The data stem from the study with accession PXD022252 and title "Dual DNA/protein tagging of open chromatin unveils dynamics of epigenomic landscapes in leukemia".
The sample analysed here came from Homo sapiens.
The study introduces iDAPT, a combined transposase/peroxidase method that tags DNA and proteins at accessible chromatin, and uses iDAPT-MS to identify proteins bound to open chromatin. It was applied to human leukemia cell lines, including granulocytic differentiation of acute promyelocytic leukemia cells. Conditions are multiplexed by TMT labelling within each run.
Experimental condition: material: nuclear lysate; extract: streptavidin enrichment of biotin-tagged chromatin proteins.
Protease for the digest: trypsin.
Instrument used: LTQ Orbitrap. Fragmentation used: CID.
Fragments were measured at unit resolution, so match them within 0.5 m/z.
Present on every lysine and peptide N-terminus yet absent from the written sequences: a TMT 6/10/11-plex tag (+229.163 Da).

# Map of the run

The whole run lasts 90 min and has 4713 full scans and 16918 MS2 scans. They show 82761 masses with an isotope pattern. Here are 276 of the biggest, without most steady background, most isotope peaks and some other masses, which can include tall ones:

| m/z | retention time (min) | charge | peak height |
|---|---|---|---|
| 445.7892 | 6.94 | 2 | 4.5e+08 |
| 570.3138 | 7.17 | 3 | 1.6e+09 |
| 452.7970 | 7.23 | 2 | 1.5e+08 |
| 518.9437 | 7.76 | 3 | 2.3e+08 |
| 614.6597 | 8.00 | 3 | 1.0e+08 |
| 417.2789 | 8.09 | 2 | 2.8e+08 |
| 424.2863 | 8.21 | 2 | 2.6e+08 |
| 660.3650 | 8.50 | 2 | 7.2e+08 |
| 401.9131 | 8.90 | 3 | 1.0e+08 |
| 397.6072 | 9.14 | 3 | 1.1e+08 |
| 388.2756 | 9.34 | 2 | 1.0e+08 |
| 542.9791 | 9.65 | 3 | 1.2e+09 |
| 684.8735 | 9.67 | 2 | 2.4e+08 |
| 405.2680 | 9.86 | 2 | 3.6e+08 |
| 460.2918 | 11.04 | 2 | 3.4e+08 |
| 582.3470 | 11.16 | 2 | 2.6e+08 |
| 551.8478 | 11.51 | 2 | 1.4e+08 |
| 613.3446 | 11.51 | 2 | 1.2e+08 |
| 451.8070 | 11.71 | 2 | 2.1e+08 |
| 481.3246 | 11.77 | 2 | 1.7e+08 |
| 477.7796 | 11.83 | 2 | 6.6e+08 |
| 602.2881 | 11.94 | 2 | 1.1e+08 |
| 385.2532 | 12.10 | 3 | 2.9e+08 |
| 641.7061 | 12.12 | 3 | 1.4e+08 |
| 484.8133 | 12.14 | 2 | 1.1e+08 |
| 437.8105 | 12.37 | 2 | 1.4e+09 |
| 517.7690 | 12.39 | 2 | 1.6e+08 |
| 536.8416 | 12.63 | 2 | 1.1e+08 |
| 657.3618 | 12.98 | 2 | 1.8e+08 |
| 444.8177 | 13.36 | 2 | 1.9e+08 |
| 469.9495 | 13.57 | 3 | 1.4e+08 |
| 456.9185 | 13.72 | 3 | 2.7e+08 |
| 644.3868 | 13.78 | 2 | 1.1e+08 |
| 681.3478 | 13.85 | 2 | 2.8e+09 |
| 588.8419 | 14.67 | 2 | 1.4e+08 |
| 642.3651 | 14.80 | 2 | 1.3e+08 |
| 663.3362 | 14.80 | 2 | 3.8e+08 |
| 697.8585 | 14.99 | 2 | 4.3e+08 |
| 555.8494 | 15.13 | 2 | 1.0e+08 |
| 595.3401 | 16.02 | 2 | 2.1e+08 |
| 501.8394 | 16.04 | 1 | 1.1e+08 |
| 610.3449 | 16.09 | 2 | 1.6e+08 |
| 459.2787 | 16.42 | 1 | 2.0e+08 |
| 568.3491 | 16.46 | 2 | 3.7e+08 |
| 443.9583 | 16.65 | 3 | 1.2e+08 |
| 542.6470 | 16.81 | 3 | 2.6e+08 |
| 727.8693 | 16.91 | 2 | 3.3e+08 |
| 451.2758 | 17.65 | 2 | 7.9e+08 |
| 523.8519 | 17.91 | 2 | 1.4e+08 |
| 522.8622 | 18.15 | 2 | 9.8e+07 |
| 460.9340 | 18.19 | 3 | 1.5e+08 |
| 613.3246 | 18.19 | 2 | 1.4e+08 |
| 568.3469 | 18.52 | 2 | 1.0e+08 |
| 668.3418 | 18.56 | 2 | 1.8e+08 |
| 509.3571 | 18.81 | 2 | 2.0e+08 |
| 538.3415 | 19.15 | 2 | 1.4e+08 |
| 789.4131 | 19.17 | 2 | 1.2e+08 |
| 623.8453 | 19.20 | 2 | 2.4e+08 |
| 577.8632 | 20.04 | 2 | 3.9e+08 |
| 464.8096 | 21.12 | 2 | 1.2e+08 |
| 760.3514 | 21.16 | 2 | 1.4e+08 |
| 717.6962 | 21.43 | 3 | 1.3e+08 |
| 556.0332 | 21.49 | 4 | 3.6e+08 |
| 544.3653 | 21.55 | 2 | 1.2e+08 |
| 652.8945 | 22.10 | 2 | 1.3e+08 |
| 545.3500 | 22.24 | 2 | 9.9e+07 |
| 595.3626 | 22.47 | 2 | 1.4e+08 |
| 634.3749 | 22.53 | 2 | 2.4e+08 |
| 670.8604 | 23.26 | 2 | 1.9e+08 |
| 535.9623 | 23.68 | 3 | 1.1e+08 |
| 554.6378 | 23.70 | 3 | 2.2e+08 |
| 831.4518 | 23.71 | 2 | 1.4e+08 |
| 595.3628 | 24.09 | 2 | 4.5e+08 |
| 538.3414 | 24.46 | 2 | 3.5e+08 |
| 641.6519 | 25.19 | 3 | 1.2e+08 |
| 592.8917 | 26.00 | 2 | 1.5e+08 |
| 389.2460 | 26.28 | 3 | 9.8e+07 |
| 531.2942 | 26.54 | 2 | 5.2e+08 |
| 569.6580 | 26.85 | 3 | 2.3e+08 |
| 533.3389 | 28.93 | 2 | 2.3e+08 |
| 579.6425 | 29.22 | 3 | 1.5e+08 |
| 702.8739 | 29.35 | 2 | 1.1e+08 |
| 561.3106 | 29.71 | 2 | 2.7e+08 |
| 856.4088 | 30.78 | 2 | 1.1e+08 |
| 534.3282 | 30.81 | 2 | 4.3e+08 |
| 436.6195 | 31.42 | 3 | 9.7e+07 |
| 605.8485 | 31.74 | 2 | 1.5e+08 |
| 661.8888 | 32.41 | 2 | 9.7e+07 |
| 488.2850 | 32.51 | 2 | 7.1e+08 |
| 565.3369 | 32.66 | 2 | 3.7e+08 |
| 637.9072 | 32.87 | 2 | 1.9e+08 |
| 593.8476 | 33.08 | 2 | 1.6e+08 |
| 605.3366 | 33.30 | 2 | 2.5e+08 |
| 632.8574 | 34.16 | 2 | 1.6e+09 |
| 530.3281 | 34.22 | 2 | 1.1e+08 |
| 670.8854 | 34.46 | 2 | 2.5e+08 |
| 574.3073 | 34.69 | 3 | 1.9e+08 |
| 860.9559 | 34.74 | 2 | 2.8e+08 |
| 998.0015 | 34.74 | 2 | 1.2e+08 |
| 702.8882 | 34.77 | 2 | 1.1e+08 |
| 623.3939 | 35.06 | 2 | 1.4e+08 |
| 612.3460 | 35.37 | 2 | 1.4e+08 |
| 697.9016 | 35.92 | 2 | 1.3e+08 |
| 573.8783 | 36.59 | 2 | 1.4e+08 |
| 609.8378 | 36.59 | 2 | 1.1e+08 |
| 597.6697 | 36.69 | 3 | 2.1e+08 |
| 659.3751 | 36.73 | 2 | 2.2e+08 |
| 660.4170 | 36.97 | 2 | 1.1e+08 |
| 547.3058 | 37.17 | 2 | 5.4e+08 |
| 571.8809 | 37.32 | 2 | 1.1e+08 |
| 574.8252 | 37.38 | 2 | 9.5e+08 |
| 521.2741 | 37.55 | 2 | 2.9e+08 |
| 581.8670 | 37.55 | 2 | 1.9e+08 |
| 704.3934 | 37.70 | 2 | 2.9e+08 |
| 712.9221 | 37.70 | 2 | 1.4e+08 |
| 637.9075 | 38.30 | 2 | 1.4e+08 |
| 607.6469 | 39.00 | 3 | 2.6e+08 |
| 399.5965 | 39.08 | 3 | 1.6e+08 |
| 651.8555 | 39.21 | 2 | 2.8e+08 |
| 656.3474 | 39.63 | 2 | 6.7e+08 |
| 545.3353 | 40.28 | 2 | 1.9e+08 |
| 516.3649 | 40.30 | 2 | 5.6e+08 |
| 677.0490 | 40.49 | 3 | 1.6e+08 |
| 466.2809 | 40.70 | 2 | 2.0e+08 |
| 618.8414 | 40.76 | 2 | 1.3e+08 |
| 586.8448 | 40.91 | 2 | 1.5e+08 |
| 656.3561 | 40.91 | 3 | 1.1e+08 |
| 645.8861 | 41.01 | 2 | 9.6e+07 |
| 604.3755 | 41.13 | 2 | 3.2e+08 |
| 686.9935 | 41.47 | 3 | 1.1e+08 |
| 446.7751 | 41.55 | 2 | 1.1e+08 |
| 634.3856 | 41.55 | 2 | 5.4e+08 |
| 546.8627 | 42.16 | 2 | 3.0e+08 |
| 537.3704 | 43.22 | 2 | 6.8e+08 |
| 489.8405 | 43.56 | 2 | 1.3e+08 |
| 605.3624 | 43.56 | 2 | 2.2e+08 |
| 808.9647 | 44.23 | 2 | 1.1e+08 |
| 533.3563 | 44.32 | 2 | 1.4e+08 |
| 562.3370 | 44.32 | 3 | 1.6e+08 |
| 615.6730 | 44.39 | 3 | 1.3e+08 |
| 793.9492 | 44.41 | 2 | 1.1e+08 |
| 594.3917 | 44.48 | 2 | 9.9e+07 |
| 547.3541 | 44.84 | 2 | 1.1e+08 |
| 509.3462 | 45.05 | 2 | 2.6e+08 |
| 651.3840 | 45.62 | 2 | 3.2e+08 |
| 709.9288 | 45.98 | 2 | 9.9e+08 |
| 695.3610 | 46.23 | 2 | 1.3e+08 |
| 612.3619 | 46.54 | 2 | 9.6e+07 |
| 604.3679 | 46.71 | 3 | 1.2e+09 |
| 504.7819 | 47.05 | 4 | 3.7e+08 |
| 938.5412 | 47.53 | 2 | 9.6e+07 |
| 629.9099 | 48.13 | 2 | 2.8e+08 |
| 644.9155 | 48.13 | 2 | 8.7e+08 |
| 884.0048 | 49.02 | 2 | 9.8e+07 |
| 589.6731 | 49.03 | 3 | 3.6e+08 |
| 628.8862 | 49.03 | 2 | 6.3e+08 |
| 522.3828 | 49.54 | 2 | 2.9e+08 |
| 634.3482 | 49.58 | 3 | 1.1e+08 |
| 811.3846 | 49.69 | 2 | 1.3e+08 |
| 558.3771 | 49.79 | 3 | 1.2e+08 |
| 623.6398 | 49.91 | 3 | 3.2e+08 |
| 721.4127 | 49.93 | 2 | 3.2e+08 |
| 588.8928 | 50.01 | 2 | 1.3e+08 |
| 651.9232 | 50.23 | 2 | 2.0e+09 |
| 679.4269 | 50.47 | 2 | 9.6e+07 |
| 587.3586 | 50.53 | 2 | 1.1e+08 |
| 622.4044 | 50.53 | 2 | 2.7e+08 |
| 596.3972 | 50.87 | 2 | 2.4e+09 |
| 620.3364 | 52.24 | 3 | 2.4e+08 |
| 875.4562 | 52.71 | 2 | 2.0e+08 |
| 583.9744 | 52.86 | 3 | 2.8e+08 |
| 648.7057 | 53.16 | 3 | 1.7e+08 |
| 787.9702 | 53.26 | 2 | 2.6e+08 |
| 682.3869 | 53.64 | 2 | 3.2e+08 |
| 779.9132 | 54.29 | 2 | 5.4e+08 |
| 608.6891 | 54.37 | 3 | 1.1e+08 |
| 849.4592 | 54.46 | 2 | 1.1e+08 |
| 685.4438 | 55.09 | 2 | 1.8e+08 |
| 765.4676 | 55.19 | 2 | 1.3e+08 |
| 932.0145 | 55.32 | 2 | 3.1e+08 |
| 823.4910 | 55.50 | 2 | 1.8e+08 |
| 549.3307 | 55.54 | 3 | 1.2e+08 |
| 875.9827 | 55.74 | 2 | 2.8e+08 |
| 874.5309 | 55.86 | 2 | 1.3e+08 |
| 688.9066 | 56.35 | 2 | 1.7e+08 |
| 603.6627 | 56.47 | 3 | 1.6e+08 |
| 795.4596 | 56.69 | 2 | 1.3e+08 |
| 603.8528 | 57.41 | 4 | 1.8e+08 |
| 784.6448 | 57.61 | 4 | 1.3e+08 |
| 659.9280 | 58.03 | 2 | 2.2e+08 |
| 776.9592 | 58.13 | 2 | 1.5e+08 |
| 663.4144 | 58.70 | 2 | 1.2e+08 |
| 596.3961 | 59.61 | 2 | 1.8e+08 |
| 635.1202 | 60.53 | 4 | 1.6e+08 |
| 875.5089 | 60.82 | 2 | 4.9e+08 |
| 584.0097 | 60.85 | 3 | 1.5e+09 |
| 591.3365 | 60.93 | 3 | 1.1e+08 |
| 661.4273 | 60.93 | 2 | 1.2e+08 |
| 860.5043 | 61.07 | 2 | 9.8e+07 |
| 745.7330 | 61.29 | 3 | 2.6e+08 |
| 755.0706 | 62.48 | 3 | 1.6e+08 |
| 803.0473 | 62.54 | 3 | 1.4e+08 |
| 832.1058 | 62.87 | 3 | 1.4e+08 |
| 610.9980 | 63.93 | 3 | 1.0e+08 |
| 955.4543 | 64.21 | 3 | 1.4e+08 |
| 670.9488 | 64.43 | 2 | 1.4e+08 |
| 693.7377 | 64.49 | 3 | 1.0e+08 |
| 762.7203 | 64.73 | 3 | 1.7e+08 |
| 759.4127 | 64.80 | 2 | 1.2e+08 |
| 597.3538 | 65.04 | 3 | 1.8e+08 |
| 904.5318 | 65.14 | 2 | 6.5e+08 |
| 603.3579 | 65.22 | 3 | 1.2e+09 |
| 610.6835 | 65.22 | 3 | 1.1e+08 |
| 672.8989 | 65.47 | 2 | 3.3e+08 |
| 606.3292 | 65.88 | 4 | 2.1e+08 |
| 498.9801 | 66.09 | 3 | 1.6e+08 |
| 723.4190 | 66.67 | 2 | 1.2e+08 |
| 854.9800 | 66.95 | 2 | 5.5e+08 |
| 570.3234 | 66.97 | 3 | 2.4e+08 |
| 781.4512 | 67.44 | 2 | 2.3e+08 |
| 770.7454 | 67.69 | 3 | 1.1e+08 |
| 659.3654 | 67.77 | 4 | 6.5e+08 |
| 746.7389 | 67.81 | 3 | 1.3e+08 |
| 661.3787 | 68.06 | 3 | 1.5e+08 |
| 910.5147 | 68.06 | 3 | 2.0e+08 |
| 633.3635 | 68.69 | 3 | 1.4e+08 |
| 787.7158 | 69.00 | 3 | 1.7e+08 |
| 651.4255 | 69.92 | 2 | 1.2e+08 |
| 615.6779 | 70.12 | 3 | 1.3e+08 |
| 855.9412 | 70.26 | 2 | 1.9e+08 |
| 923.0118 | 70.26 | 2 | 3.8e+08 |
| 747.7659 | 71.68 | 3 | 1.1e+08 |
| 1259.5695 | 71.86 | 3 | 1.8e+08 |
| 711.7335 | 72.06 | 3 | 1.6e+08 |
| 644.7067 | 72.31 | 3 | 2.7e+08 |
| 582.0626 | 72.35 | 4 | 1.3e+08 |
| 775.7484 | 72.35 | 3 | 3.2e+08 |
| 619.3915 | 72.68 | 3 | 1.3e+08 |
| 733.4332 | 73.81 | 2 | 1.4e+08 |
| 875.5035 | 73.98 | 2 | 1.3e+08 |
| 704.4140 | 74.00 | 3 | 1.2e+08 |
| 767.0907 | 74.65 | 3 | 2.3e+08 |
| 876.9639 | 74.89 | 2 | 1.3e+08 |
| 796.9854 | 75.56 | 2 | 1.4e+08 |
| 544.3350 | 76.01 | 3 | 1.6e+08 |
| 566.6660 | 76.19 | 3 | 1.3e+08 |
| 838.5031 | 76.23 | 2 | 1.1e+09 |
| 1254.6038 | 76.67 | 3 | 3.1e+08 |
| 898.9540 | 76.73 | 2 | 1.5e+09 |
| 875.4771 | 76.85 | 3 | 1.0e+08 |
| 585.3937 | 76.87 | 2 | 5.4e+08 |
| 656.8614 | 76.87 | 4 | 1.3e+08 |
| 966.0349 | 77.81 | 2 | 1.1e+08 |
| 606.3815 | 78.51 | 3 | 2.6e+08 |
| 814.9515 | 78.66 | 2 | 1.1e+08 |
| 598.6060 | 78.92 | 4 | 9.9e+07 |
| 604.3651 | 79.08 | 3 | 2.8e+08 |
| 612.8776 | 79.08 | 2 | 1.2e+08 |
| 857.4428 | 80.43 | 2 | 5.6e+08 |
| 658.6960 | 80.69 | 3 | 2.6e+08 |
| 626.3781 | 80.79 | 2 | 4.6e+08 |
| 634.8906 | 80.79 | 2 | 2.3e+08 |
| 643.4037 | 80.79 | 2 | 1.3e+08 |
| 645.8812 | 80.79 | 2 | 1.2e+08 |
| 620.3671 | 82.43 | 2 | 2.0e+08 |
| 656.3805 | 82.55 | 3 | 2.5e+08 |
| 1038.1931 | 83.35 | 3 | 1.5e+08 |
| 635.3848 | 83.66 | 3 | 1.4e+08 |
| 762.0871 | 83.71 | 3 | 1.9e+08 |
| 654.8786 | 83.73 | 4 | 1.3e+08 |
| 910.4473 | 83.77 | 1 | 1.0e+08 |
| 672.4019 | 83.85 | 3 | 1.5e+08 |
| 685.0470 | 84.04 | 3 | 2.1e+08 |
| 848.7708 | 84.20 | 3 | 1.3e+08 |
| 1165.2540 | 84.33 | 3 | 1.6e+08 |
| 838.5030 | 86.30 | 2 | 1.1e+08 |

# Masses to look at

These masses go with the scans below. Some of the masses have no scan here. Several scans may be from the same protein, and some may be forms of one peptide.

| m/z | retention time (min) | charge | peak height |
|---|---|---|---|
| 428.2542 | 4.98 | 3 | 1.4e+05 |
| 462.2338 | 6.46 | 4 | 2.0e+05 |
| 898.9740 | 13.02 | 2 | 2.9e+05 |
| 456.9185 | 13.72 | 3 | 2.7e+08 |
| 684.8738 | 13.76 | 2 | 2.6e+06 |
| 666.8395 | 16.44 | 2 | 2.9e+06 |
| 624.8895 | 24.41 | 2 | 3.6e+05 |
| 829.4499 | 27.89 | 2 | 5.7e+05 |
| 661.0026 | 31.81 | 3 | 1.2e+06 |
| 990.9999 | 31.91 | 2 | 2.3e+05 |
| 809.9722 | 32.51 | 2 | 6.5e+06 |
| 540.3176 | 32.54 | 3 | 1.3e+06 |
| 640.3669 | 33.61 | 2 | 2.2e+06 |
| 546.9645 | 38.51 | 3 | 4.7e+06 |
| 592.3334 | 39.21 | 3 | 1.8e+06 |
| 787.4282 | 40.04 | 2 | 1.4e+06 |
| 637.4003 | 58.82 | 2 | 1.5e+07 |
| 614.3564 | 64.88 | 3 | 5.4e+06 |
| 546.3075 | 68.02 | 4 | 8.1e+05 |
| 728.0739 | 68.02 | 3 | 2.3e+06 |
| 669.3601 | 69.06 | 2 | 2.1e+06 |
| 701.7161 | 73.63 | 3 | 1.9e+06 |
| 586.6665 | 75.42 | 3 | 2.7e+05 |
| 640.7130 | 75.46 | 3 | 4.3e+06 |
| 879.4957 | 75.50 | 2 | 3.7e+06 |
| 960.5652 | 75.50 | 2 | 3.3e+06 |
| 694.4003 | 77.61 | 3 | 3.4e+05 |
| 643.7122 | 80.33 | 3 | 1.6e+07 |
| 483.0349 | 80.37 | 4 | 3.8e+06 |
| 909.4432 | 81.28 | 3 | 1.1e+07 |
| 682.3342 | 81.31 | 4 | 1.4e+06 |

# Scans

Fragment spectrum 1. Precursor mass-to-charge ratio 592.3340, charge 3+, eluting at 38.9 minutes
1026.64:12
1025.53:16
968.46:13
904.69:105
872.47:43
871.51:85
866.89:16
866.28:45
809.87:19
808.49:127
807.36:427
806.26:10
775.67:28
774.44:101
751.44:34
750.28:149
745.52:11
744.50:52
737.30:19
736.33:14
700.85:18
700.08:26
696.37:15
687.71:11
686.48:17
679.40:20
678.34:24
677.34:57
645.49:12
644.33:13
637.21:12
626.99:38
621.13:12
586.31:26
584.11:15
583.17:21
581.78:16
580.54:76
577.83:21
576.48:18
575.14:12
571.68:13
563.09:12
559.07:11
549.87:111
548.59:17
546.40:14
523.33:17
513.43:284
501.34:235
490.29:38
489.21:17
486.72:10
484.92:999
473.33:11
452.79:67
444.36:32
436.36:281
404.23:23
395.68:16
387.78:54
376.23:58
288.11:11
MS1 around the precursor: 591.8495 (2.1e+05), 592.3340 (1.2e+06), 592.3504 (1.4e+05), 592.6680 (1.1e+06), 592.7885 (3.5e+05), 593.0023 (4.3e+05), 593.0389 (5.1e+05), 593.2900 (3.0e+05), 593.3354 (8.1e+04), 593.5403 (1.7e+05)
Matches:
1) FTNSAGPPPPGFK 99%
Fragment matches:
y1 376.23
y4 677.34
y5 774.44
y5++ 387.78
y6 871.51
y6++ 436.36
y7++ 484.92
y8++ 513.43
y12++ 700.08
b5 750.28
b6 807.36
b6++ 404.23
b7++ 452.79
b8++ 501.34
b9++ 549.87
b11++ 626.99
p-H2O+++ 586.31
y4 M+1 678.34
b5 M+1 751.44
b6 M+1 808.49
y6 M+1 872.47

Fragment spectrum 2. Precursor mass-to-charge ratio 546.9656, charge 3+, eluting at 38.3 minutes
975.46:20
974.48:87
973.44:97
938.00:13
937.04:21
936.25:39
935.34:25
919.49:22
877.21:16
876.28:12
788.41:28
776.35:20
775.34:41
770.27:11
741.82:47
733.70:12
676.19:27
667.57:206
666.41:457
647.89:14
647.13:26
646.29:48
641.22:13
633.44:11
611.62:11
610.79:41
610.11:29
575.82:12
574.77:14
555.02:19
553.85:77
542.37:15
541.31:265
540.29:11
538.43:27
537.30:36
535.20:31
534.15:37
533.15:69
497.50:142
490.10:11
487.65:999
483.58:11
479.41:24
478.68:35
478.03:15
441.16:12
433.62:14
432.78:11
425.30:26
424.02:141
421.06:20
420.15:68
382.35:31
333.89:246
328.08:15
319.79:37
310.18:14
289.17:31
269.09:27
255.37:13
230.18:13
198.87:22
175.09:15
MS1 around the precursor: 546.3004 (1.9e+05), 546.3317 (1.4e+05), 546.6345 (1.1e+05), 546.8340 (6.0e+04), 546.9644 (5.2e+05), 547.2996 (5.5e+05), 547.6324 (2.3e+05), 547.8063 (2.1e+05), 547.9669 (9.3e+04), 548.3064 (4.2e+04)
Matches:
1) GHLEPTELLMNR 99%
Fragment matches:
y2 289.17
y3 420.15
y4 533.15
y5 646.29
y6 775.34
y8 973.44
y8++ 487.65
b3 537.30
b3++ 269.09
b4 666.41
b4++ 333.89
b5++ 382.35
b7++ 497.50
b8++ 553.85
b6-H2O++ or b2 424.02
p-H2O+++ 541.31
y3 M+1 421.06
y5 M+1 647.13
b4 M+1 667.57
y6 M+1 776.35

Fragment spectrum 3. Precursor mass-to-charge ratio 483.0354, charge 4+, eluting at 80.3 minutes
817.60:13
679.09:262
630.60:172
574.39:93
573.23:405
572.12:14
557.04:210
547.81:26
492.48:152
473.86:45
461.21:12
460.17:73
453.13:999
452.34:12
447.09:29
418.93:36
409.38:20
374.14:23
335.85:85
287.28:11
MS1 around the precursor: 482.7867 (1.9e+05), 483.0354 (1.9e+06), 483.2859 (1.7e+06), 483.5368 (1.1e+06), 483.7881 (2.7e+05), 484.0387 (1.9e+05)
Matches:
1) TEIPFEFPLHLK 99%
Fragment matches:
y5++ 418.93
y6++ 492.48
y7++ 557.04
y8++ 630.60
y9++ 679.09
y9+++ 453.13
b2 460.17
b3 573.23
b4++ 335.85
b5++ 409.38
b6++ 473.86
b2 M+1 461.21
b3 M+1 574.39

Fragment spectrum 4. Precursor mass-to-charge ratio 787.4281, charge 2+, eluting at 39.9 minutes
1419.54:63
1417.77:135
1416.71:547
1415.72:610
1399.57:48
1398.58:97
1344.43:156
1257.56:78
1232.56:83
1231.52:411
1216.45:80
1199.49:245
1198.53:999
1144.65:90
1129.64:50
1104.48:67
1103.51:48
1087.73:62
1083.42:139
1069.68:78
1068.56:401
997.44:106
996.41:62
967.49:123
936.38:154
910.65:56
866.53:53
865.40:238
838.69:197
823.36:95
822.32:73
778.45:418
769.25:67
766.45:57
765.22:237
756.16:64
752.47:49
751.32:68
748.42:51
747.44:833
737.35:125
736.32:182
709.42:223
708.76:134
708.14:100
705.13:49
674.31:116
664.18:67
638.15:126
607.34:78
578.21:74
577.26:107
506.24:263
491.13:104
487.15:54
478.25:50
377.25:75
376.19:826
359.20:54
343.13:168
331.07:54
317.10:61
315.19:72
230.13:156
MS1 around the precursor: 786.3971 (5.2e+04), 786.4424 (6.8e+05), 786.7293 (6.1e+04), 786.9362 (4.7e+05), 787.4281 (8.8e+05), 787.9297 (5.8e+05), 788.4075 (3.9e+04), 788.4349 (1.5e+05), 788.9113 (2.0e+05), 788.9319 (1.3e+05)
Matches:
1) LYTEEAFDK 99%
Fragment matches:
y1 376.19
y2 491.13
y3 638.15
y4 709.42
y6 967.49
y7 1068.56
y8 1231.52
b1 343.13
b2 506.24
b3 607.34
b4 736.32
b5 865.40
b6 936.38
b7 1083.42
b8 1198.53
y1-NH3 359.20
a1 315.19
a2 478.25
p-H2O++ 778.45
y1 M+1 377.25
b5 M+1 866.53
y7 M+1 1069.68
b8 M+1 1199.49
y8 M+1 1232.56

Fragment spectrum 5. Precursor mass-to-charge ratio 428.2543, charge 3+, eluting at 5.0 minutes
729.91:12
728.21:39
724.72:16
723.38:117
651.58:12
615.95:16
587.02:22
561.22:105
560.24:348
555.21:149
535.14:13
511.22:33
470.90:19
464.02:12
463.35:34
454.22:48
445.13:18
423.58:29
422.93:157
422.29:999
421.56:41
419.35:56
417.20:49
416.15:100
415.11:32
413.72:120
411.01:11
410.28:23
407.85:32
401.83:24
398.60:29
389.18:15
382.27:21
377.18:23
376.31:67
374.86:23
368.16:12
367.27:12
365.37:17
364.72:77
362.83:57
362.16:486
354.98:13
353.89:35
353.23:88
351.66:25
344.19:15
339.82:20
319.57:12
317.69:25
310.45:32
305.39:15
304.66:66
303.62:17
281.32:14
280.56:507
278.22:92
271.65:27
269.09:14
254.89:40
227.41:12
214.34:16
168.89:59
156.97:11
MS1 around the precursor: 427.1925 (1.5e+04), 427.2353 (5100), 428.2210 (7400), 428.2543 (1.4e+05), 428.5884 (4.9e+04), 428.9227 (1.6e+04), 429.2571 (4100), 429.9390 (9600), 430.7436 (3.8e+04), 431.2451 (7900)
Matches:
1) SHTPAPSK 98%
Fragment matches:
y1 376.31
y2 463.35
y3 560.24
y3++ 280.56
y5++ 364.72
b3 555.21
b3++ 278.22
b5 723.38
b5++ 362.16
b5-H2O++ 353.23
p-H2O+++ 422.29
y1 M+1 377.18
y3 M+1 561.22

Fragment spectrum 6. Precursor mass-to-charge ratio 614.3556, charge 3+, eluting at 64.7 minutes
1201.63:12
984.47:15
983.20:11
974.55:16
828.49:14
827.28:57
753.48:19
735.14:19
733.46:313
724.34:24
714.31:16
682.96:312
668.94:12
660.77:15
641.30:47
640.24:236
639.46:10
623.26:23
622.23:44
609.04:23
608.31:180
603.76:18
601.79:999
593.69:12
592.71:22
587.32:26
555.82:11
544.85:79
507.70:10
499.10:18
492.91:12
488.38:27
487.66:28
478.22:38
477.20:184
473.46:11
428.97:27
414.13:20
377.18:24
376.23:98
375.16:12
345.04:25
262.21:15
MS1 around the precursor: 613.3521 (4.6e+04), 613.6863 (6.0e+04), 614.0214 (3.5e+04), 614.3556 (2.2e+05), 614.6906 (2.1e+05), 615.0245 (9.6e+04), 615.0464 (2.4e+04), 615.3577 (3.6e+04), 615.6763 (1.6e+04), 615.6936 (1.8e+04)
Matches:
1) VQEQIFNLYTK 99%
Fragment matches:
y1 376.23
y2 477.20
y3 640.24
b5 827.28
b6++ 487.66
b7++ 544.85
b8++ 601.79
b9++ 682.96
b10++ 733.46
y3-H2O 622.23
b10-H2O++ 724.34
p-H2O+++ 608.31
y2 M+1 478.22
y3 M+1 641.30

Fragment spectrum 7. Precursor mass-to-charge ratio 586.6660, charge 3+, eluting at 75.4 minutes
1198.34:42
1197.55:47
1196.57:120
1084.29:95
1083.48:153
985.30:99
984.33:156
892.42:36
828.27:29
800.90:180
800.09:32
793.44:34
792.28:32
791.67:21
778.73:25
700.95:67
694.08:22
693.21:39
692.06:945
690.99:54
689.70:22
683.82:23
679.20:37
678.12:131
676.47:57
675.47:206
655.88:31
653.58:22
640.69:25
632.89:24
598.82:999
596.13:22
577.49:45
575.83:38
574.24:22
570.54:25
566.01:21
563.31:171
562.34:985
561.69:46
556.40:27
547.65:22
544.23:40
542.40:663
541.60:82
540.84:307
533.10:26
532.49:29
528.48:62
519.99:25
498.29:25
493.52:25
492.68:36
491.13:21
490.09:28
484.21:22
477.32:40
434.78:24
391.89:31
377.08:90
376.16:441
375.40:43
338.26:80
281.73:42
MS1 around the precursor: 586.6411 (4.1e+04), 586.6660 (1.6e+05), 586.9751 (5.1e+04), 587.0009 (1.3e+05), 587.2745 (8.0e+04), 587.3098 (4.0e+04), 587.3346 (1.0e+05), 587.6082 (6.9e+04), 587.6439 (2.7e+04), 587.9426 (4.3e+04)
Matches:
1) FIYESDVLWK 99%
Fragment matches:
y1 376.16
y2 562.34
y3 675.47
y3++ 338.26
b6 984.33
b6++ 492.68
b7 1083.48
b7++ 542.40
b8 1196.57
b8++ 598.82
b9++ 692.06
y2 M+1 563.31
y3 M+1 676.47
b6 M+1 985.30
b7 M+1 1084.29
b8 M+1 1197.55

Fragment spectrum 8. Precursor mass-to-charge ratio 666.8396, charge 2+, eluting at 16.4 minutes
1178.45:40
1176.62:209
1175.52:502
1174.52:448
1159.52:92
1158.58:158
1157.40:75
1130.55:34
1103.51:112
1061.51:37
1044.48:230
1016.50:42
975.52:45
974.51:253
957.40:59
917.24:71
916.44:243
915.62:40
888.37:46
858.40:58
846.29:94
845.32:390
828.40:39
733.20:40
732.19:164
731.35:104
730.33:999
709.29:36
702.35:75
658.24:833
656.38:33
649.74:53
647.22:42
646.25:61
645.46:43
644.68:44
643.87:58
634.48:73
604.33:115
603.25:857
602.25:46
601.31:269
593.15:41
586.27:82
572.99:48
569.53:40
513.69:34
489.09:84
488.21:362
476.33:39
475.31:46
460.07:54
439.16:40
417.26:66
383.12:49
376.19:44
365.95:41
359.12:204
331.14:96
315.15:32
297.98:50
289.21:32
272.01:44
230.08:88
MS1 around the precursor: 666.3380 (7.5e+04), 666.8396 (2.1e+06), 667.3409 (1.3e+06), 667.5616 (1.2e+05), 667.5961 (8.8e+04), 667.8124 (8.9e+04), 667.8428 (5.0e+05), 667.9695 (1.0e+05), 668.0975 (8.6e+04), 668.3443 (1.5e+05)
Matches:
1) EELEWQNR 99%
Fragment matches:
y2 289.21
y3 417.26
y4 603.25
y5 732.19
y6 845.32
y7 974.51
b1 359.12
b2 488.21
b3 601.31
b4 730.33
b5 916.44
b6 1044.48
b7 1158.58
y2-NH3 272.01
y4-NH3 586.27
y6-NH3 828.40
y7-NH3 957.40
a1 331.14
a4 702.35
a6 1016.50
a7 1130.55
p-H2O++ 658.24
b2 M+1 489.09
b3 M+1 602.25
y4 M+1 604.33
b4 M+1 731.35
y5 M+1 733.20
y6 M+1 846.29
b5 M+1 917.24
y7 M+1 975.52
b7 M+1 1159.52

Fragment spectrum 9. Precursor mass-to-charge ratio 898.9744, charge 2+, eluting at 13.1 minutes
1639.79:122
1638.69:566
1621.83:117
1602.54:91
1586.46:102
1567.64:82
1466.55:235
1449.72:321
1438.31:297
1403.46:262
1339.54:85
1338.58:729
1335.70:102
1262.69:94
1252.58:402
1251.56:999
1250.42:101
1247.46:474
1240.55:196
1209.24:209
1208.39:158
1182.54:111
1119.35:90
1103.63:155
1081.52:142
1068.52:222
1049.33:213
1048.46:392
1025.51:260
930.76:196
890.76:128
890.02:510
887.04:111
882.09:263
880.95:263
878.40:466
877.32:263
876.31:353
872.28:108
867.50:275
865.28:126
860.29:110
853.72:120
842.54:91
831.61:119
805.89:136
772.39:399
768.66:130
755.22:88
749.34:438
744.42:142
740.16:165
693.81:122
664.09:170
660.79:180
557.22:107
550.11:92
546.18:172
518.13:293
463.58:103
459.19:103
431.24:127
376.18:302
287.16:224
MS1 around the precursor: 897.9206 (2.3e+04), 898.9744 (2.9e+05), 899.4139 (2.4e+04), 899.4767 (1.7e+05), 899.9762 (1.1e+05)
Matches:
1) TQSPEFEAQSSK 99%
Fragment matches:
y1 376.18
y3 550.11
y5 749.34
y6 878.40
y7 1025.51
y9 1251.56
y10 1338.58
y11 1466.55
b2 459.19
b3 546.18
b5 772.39
b7 1048.46
b8 1119.35
b9 1247.46
b5-NH3 755.22
a2 431.24
a3 518.13
a5 744.42
p-H2O++ 890.02
b7 M+1 1049.33
y9 M+1 1252.58
y10 M+1 1339.54

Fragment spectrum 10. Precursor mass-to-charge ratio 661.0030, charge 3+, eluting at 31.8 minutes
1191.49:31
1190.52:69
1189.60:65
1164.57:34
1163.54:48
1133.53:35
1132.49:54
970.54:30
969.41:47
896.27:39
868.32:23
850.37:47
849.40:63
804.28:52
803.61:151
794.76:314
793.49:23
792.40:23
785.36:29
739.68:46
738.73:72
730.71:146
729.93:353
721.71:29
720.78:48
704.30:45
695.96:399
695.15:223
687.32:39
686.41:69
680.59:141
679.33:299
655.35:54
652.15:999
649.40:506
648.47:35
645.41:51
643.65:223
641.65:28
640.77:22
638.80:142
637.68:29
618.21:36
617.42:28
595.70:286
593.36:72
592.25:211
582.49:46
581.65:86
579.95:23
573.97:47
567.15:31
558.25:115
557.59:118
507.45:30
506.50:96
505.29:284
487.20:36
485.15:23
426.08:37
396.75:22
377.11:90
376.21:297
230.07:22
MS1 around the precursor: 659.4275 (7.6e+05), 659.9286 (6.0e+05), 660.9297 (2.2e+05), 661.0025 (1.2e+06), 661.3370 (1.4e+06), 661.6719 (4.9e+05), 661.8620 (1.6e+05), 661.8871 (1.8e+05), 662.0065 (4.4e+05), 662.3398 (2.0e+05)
Matches:
1) YSEQMTYGISSEK 99%
Fragment matches:
y1 376.21
y2 505.29
y3 592.25
y4 679.33
y5 792.40
y6 849.40
y12++ 794.76
b5 868.32
b6 969.41
b6++ 485.15
b7 1132.49
b8 1189.60
b8++ 595.70
b9++ 652.15
b10++ 695.15
b12++ 803.61
y2-H2O 487.20
b11-H2O++ 729.93
y8++ or b7-H2O++ 557.59
y1 M+1 377.11
y3 M+1 593.36
b6 M+1 970.54
b7 M+1 1133.53

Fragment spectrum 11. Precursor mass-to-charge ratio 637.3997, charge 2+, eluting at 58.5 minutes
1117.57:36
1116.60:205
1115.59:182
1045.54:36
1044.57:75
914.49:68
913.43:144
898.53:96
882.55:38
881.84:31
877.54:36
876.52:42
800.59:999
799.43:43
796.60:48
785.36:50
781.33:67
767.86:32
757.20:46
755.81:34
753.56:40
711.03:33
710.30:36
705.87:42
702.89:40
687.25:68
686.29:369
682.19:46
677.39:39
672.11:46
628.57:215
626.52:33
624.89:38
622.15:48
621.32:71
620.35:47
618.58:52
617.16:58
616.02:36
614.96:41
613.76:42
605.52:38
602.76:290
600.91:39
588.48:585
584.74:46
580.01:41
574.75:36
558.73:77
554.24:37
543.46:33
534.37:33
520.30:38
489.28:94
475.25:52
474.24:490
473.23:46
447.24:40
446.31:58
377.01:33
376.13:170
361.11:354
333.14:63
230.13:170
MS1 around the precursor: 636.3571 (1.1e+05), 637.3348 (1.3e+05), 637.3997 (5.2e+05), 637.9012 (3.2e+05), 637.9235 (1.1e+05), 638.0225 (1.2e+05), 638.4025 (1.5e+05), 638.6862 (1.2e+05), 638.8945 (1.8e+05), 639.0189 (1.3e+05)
Matches:
1) MLPDVLK 95%
Fragment matches:
y1 376.13
y2 489.28
y3 588.48
y5 800.59
y6 913.43
b1 361.11
b2 474.24
b4 686.29
b5 785.36
b6 898.53
a1 333.14
a2 446.31
p-H2O++ 628.57
y1 M+1 377.01
b2 M+1 475.25
b4 M+1 687.25
y6 M+1 914.49

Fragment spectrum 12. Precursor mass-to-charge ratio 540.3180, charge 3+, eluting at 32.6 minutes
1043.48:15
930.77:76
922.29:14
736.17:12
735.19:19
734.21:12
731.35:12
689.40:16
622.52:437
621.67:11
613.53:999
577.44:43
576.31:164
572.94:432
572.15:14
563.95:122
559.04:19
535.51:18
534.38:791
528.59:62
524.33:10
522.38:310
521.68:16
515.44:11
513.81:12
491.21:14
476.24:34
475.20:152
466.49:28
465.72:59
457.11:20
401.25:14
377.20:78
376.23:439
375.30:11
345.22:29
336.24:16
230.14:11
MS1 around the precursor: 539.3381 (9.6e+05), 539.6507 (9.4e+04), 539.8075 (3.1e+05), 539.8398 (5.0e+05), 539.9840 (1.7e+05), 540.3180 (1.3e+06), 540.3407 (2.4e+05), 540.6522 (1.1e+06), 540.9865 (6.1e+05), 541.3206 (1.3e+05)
Matches:
1) ALSGNEELTVK 85%
2) none of these 15%
Fragment matches:
y1 376.23
y2 475.20
y3 576.31
y4++ 345.22
b8++ 522.38
b9++ 572.94
b10++ 622.52
b9-H2O++ 563.95
b10-H2O++ 613.53
p-H2O+++ 534.38
y1 M+1 377.20
y2 M+1 476.24
y3 M+1 577.44

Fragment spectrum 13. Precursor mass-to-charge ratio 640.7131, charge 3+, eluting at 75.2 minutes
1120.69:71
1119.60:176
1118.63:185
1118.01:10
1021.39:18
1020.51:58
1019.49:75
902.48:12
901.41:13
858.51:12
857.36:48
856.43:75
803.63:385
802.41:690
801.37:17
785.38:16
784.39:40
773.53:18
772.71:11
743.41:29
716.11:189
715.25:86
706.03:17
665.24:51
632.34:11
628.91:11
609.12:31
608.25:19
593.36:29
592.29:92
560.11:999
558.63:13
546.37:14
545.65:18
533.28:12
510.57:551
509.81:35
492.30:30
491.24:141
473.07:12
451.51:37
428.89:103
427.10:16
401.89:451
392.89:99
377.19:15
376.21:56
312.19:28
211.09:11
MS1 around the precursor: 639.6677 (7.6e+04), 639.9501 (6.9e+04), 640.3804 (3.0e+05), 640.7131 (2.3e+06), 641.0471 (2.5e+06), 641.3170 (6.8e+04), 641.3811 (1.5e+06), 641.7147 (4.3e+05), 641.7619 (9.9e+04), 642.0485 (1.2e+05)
Matches:
1) PLM[Oxidation]GVIYVPLTDK 98%
Fragment matches:
y1 376.21
y2 491.24
y3 592.29
y5 802.41
y5++ 401.89
y6++ 451.51
b5 743.41
b6 856.43
b6++ 428.89
b7 1019.49
b7++ 510.57
b8 1118.63
b8++ 560.11
b11++ 715.25
y5-H2O 784.39
y5-H2O++ 392.89
y1 M+1 377.19
y2 M+1 492.30
y3 M+1 593.36
y5-H2O M+1 785.38
b6 M+1 857.36
b7 M+1 1020.51

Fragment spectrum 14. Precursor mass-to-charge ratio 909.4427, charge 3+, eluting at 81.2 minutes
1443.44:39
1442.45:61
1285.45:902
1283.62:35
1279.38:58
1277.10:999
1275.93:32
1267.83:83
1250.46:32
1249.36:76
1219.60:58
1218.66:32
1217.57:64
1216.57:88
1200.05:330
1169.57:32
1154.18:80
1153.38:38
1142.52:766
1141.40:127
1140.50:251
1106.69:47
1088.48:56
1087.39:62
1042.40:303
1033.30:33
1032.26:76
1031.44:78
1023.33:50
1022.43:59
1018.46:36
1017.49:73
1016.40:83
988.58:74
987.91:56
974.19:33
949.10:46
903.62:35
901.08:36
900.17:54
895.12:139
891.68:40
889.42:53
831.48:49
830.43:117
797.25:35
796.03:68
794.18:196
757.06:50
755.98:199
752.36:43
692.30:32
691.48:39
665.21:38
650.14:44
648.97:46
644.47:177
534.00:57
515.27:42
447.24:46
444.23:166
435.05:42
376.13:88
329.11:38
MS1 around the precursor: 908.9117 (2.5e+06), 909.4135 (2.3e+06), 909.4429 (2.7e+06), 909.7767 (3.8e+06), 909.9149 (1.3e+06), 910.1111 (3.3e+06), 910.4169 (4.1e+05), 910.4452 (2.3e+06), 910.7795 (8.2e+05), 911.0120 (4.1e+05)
Matches:
1) VDAEWWAETLRPYQSPFMDR 99%
Fragment matches:
y5 665.21
y6 752.36
y9 1140.50
y10++ 648.97
y12++ 755.98
y15++ 949.10
y16++ 1042.40
y17++ 1106.69
y18++ 1142.52
b1 329.11
b2 444.23
b3 515.27
b4 644.47
b5 830.43
b6 1016.40
b7 1087.39
b8 1216.57
b11++ 794.18
b14++ 987.91
b15++ 1031.44
b19++ 1277.10
b19-H2O++ 1267.83
b5 M+1 831.48
y9 M+1 1141.40
b8 M+1 1217.57

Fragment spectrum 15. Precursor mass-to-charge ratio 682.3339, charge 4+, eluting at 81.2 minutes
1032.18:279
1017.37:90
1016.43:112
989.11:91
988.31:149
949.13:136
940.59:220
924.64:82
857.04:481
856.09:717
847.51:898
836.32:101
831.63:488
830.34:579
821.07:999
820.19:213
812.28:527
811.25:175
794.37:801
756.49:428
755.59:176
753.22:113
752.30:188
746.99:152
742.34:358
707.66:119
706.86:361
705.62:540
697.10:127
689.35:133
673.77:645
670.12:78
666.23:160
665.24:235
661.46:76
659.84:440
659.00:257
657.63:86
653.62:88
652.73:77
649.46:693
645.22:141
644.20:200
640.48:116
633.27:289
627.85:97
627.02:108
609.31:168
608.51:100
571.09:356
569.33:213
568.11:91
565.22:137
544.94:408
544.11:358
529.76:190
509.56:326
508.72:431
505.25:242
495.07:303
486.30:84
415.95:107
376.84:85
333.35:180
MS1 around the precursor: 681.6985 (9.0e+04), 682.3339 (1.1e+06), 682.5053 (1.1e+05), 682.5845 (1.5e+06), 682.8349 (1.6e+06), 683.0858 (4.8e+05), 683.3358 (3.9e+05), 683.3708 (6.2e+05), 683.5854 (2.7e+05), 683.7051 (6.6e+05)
Same neutral mass as scan 14, in a different charge state and at about the same time. Recurring here: scan 14's b4, b5, b6, b11++, b14++, y5, y6 and y15++.
Matches:
1) VDAEWWAETLRPYQSPFMDR 99%
Fragment matches:
y4 568.11
y5 665.24
y5++ 333.35
y6 752.30
y6++ 376.84
y11++ 705.62
y14++ 856.09
y15++ 949.13
y15+++ 633.27
b4 644.20
b5 830.34
b6 1016.43
b11++ 794.37
b14++ 988.31
y14+++ or y9++ 571.09
y6 M+1 753.22
b6 M+1 1017.37

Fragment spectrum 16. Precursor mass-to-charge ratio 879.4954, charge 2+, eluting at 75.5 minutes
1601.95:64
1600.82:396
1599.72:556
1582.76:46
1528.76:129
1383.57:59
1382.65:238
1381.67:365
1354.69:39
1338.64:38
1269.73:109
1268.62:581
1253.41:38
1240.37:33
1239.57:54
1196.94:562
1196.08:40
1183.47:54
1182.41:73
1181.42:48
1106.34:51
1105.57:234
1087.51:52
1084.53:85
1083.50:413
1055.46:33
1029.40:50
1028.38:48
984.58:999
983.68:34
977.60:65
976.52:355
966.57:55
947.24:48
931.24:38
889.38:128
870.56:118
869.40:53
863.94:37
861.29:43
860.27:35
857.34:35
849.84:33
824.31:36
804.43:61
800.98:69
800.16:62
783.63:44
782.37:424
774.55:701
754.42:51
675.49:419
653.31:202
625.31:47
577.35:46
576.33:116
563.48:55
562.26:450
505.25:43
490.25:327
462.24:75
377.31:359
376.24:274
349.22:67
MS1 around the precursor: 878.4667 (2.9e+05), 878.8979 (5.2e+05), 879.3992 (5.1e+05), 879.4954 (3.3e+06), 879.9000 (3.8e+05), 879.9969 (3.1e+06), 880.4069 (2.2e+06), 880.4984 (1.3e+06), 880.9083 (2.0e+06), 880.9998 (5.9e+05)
Same neutral mass as scan 7, at another charge and at about the same time. Shared peaks include that scan's b6, b7, y1, y2 and y3.
Matches:
1) FIYESDVLWK 99%
Fragment matches:
y1 376.24
y2 562.26
y3 675.49
y4 774.55
y5 889.38
y6 976.52
y7 1105.57
y8 1268.62
y9 1381.67
b1 377.31
b2 490.25
b3 653.31
b4 782.37
b5 869.40
b6 984.58
b7 1083.50
y7-H2O 1087.51
b6-H2O 966.57
a1 349.22
a2 462.24
a3 625.31
a4 754.42
a7 1055.46
a9 1354.69
p-H2O++ 870.56
y6 M+1 977.60
b7 M+1 1084.53
y8 M+1 1269.73

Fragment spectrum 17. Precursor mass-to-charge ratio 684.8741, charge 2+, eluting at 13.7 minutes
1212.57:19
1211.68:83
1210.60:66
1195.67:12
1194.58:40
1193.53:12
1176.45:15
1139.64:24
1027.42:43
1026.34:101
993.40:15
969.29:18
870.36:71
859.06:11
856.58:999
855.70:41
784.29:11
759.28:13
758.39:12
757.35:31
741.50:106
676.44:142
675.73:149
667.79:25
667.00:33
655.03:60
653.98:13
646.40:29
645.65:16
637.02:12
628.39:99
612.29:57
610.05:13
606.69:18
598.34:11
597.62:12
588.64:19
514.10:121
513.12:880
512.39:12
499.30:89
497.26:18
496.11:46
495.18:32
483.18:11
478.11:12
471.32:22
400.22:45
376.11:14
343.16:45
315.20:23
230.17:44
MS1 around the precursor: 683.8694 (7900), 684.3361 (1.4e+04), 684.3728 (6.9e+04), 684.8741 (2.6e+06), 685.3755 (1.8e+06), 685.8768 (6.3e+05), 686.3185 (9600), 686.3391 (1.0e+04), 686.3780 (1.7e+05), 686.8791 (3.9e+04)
Matches:
1) LGVIEDHSNR 99%
Fragment matches:
y4 513.12
y5 628.39
y6 757.35
y7 870.36
y9 1026.34
b1 343.16
b2 400.22
b3 499.30
b4 612.29
b5 741.50
b6 856.58
b9 1194.58
y4-H2O 495.18
y4-NH3 496.11
a1 315.20
a3 471.32
p-H2O++ 675.73
y4-NH3 M+1 497.26
y4 M+1 514.10
y6 M+1 758.39
y9 M+1 1027.42
b9 M+1 1195.67

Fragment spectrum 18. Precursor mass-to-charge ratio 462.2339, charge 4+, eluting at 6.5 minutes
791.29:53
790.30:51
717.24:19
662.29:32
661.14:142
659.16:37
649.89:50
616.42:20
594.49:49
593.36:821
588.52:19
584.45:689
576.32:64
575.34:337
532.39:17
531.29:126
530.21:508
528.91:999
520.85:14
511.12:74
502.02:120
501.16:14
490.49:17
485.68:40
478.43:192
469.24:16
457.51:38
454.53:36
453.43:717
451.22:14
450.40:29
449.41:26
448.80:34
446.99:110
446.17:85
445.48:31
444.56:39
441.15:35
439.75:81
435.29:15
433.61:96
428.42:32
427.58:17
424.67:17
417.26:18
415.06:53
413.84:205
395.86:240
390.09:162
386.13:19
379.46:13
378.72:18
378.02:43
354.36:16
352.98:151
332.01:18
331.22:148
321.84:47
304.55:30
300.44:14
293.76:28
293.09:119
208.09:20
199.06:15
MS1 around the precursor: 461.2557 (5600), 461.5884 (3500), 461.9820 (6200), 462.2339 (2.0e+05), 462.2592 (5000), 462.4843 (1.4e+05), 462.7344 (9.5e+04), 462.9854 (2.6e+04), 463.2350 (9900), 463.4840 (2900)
Matches:
1) GQDMETEAHQNK 99%
Fragment matches:
y5++ 413.84
y6++ 478.43
y7++ 528.91
y7+++ 352.98
y8++ 593.36
y9+++ 439.75
b3 530.21
b4 661.14
b4++ 331.22
b5 790.30
b6++ 446.17
y8-H2O++ 584.45
y8+++ or b5++ 395.86
b3 M+1 531.29
b4 M+1 662.29

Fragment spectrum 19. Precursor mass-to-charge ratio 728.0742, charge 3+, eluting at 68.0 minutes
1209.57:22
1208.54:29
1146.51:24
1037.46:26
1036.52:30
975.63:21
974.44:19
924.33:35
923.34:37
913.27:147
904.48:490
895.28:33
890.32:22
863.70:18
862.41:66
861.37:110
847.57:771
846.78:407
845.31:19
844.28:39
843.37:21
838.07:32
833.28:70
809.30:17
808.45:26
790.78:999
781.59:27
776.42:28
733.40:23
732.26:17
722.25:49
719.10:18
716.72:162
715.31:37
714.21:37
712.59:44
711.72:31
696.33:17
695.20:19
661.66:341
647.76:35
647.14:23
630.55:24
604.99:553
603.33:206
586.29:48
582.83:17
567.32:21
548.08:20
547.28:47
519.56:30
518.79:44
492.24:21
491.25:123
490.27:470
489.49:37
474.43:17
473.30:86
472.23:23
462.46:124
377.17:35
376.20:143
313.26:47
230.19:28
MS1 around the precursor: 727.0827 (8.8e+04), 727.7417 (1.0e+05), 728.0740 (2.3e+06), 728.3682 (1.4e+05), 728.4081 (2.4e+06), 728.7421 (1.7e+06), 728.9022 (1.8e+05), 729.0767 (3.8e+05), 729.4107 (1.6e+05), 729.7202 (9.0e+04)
Matches:
1) HSIQLDLGDLEELNK 99%
Fragment matches:
y1 376.20
y2 490.27
y3 603.33
y5 861.37
y8 1146.51
y9++ 630.55
b3 567.32
b6 923.34
b6++ 462.46
b7 1036.52
b7++ 518.79
b8++ 547.28
b9 1208.54
b9++ 604.99
b10++ 661.66
b12++ 790.78
b13++ 846.78
y2-H2O 472.23
y2-NH3 473.30
y3-NH3 586.29
y5-H2O 843.37
b11-H2O++ 716.72
y1 M+1 377.17
y2-NH3 M+1 474.43
y2 M+1 491.25
y5 M+1 862.41
b9 M+1 1209.57

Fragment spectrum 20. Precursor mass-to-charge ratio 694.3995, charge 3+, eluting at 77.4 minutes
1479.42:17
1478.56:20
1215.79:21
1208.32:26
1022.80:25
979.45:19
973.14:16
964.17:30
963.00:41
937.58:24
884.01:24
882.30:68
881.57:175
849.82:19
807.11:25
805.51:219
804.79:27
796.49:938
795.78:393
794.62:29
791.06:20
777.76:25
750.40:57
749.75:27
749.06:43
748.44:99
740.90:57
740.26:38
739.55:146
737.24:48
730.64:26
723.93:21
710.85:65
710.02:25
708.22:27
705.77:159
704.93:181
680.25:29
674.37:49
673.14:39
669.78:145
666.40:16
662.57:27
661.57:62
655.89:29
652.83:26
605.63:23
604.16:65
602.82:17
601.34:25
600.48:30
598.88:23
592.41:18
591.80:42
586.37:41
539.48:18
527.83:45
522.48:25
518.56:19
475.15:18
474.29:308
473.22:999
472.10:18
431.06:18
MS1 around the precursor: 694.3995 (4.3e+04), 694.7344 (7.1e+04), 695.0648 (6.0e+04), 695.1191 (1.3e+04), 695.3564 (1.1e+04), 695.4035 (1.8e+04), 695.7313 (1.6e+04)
Matches:
1) QLEAPLPPMMASLPK 98%
Fragment matches:
y2 473.22
y3 586.37
b3 600.48
b6 881.57
b10++ 669.78
b11++ 704.93
b12++ 748.44
b5-H2O 750.40
b12-H2O++ 739.55
b13-H2O++ 795.78
y2 M+1 474.29

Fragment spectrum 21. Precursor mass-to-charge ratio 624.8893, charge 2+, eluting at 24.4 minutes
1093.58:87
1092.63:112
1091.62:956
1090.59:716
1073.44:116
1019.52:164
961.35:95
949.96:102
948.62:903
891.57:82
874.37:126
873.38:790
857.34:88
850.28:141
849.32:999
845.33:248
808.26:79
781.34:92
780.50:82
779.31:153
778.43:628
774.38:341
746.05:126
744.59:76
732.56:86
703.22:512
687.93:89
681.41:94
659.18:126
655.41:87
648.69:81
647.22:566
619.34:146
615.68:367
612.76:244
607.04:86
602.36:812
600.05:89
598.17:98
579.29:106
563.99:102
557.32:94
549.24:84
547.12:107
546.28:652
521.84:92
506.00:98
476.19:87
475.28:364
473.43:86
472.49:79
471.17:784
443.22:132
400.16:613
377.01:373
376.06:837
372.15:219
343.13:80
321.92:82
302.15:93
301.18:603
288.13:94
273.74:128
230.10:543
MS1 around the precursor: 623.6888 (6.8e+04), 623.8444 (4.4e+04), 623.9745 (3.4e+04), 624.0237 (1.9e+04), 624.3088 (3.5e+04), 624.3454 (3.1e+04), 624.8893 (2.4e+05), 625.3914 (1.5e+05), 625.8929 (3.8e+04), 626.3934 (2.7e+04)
Matches:
1) AVAMTAVK 99%
Fragment matches:
y1 376.06
y2 475.28
y3 546.28
y4 647.22
y5 778.43
y6 849.32
y7 948.62
b1 301.18
b2 400.16
b3 471.17
b4 602.36
b5 703.22
b6 774.38
b7 873.38
a2 372.15
a3 443.22
p-H2O++ 615.68
y2 M+1 476.19
y3 M+1 547.12
y5 M+1 779.31
y6 M+1 850.28
b7 M+1 874.37

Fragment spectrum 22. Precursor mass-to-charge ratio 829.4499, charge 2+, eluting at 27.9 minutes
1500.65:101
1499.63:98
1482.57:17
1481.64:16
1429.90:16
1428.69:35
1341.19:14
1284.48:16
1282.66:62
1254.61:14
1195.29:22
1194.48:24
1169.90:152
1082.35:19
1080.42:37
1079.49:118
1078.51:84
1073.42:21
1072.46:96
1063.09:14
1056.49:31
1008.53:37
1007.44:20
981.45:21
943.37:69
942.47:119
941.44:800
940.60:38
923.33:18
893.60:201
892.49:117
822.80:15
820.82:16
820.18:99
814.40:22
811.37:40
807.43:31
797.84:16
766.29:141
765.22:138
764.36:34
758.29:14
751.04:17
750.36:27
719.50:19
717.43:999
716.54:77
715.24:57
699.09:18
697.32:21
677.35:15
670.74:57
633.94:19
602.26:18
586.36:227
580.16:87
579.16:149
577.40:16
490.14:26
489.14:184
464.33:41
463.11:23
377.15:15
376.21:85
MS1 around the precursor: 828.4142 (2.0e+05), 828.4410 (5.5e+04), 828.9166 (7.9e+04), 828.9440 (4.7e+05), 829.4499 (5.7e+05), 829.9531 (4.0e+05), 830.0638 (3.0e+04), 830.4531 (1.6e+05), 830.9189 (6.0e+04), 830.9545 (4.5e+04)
Matches:
1) GSDLDPEEPIK 90%
Fragment matches:
y1 376.21
y3 586.36
y4 715.24
y6 941.44
y7 1056.49
b3 489.14
b5 717.43
b6 814.40
b8 1072.46
b10 1282.66
y4-H2O 697.32
p-H2O++ 820.18
y1 M+1 377.15
b3 M+1 490.14
y6 M+1 942.47
b8 M+1 1073.42

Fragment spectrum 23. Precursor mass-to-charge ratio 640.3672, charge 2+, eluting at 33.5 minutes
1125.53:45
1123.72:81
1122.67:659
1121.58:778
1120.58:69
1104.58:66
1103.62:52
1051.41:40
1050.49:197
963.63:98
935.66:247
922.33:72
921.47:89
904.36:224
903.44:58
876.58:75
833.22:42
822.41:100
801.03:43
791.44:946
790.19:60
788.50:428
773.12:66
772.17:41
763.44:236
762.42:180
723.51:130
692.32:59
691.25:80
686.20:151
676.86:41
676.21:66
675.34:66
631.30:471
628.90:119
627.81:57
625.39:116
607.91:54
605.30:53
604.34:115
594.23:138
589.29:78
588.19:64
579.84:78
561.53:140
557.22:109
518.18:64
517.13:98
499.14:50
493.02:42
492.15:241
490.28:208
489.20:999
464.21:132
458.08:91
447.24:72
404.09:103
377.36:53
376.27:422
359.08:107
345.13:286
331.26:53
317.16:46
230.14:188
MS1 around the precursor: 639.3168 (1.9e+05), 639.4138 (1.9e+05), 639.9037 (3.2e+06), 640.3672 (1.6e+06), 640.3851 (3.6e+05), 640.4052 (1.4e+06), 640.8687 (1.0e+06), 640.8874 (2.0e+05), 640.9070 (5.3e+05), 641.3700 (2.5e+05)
Matches:
1) DFPSDLK 99%
Fragment matches:
y1 376.27
y2 489.20
y3 604.34
y4 691.25
y5 788.50
y6 935.66
b1 345.13
b2 492.15
b3 589.29
b4 676.21
b5 791.44
b6 904.36
a1 317.16
a2 464.21
p-H2O++ 631.30
y1 M+1 377.36
y2 M+1 490.28
b2 M+1 493.02
y3 M+1 605.30

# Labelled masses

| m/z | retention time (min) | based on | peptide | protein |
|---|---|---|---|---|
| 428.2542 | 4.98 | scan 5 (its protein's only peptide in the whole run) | SHTPAPSK | BRWD1 (rests on one peptide) |
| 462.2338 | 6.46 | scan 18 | GQDMETEAHQNK | TMED2 |
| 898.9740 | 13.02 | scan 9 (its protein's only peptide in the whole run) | TQSPEFEAQSSK | ZNF768 (rests on one peptide) |
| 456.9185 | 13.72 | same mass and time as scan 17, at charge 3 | LGVIEDHSNR | HSP90B1 (or a close relative) |
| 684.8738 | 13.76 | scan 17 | LGVIEDHSNR | HSP90B1 (or a close relative) |
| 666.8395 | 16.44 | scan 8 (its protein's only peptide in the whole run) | EELEWQNR | LRSAM1 (rests on one peptide) |
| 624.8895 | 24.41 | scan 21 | AVAMTAVK | TMED2 |
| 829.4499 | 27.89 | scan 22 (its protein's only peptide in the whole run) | GSDLDPEEPIK | SKA1 (rests on one peptide) |
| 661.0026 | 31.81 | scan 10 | YSEQMTYGISSEK | CHUK |
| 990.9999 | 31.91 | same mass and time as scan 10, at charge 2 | YSEQMTYGISSEK | CHUK |
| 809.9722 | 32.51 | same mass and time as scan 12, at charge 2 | ALSGNEELTVK | HSP90B1 |
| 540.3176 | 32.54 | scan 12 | ALSGNEELTVK | HSP90B1 |
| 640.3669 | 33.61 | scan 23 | DFPSDLK | XPC |
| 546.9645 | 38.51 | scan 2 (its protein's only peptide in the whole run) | GHLEPTELLMNR | ZEB2 (rests on one peptide) |
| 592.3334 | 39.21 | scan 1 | FTNSAGPPPPGFK | SARAF |
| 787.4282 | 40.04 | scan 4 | LYTEEAFDK | DHX35 |
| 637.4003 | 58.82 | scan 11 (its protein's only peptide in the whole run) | MLPDVLK | CAAP1 (rests on one peptide) |
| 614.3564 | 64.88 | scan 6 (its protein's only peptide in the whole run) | VQEQIFNLYTK | JADE1 (rests on one peptide) |
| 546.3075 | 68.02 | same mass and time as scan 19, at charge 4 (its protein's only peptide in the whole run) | HSIQLDLGDLEELNK | AKNA (rests on one peptide) |
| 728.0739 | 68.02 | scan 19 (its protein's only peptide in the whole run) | HSIQLDLGDLEELNK | AKNA (rests on one peptide) |
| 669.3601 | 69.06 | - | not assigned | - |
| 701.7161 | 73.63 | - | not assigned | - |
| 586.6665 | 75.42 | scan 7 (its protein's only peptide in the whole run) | FIYESDVLWK | NMNAT1 (rests on one peptide) |
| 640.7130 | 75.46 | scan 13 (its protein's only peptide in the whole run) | PLM[Oxidation]GVIYVPLTDK | PCMT1 (rests on one peptide) |
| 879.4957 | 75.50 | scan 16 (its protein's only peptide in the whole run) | FIYESDVLWK | NMNAT1 (rests on one peptide) |
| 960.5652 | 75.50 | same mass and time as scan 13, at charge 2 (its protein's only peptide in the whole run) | PLM[Oxidation]GVIYVPLTDK | PCMT1 (rests on one peptide) |
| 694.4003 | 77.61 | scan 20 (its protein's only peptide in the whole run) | QLEAPLPPMMASLPK | MRS2 (rests on one peptide) |
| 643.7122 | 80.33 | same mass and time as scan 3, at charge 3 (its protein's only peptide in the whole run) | TEIPFEFPLHLK | VPS26C (rests on one peptide) |
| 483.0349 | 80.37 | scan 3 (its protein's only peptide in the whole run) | TEIPFEFPLHLK | VPS26C (rests on one peptide) |
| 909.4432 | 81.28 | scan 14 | VDAEWWAETLRPYQSPFMDR | XPC |
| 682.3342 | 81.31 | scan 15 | VDAEWWAETLRPYQSPFMDR | XPC |

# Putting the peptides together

- Scans 12 and 17: 2 peptides of Endoplasmin (HSP90B1, P14625). These scans cover residues 125-135 and 494-503 of its 803 residues. 1 of the peptides could also come from a close relative.
- Scans 14, 15 and 23: 2 peptides of DNA repair protein complementing XP-C cells (XPC, Q01831). These scans cover residues 101-107 and 598-617 of its 940 residues.
- Scans 18 and 21: 2 peptides of Transmembrane emp24 domain-containing protein 2 (TMED2, Q15363). These scans cover residues 118-129 and 138-145 of its 201 residues.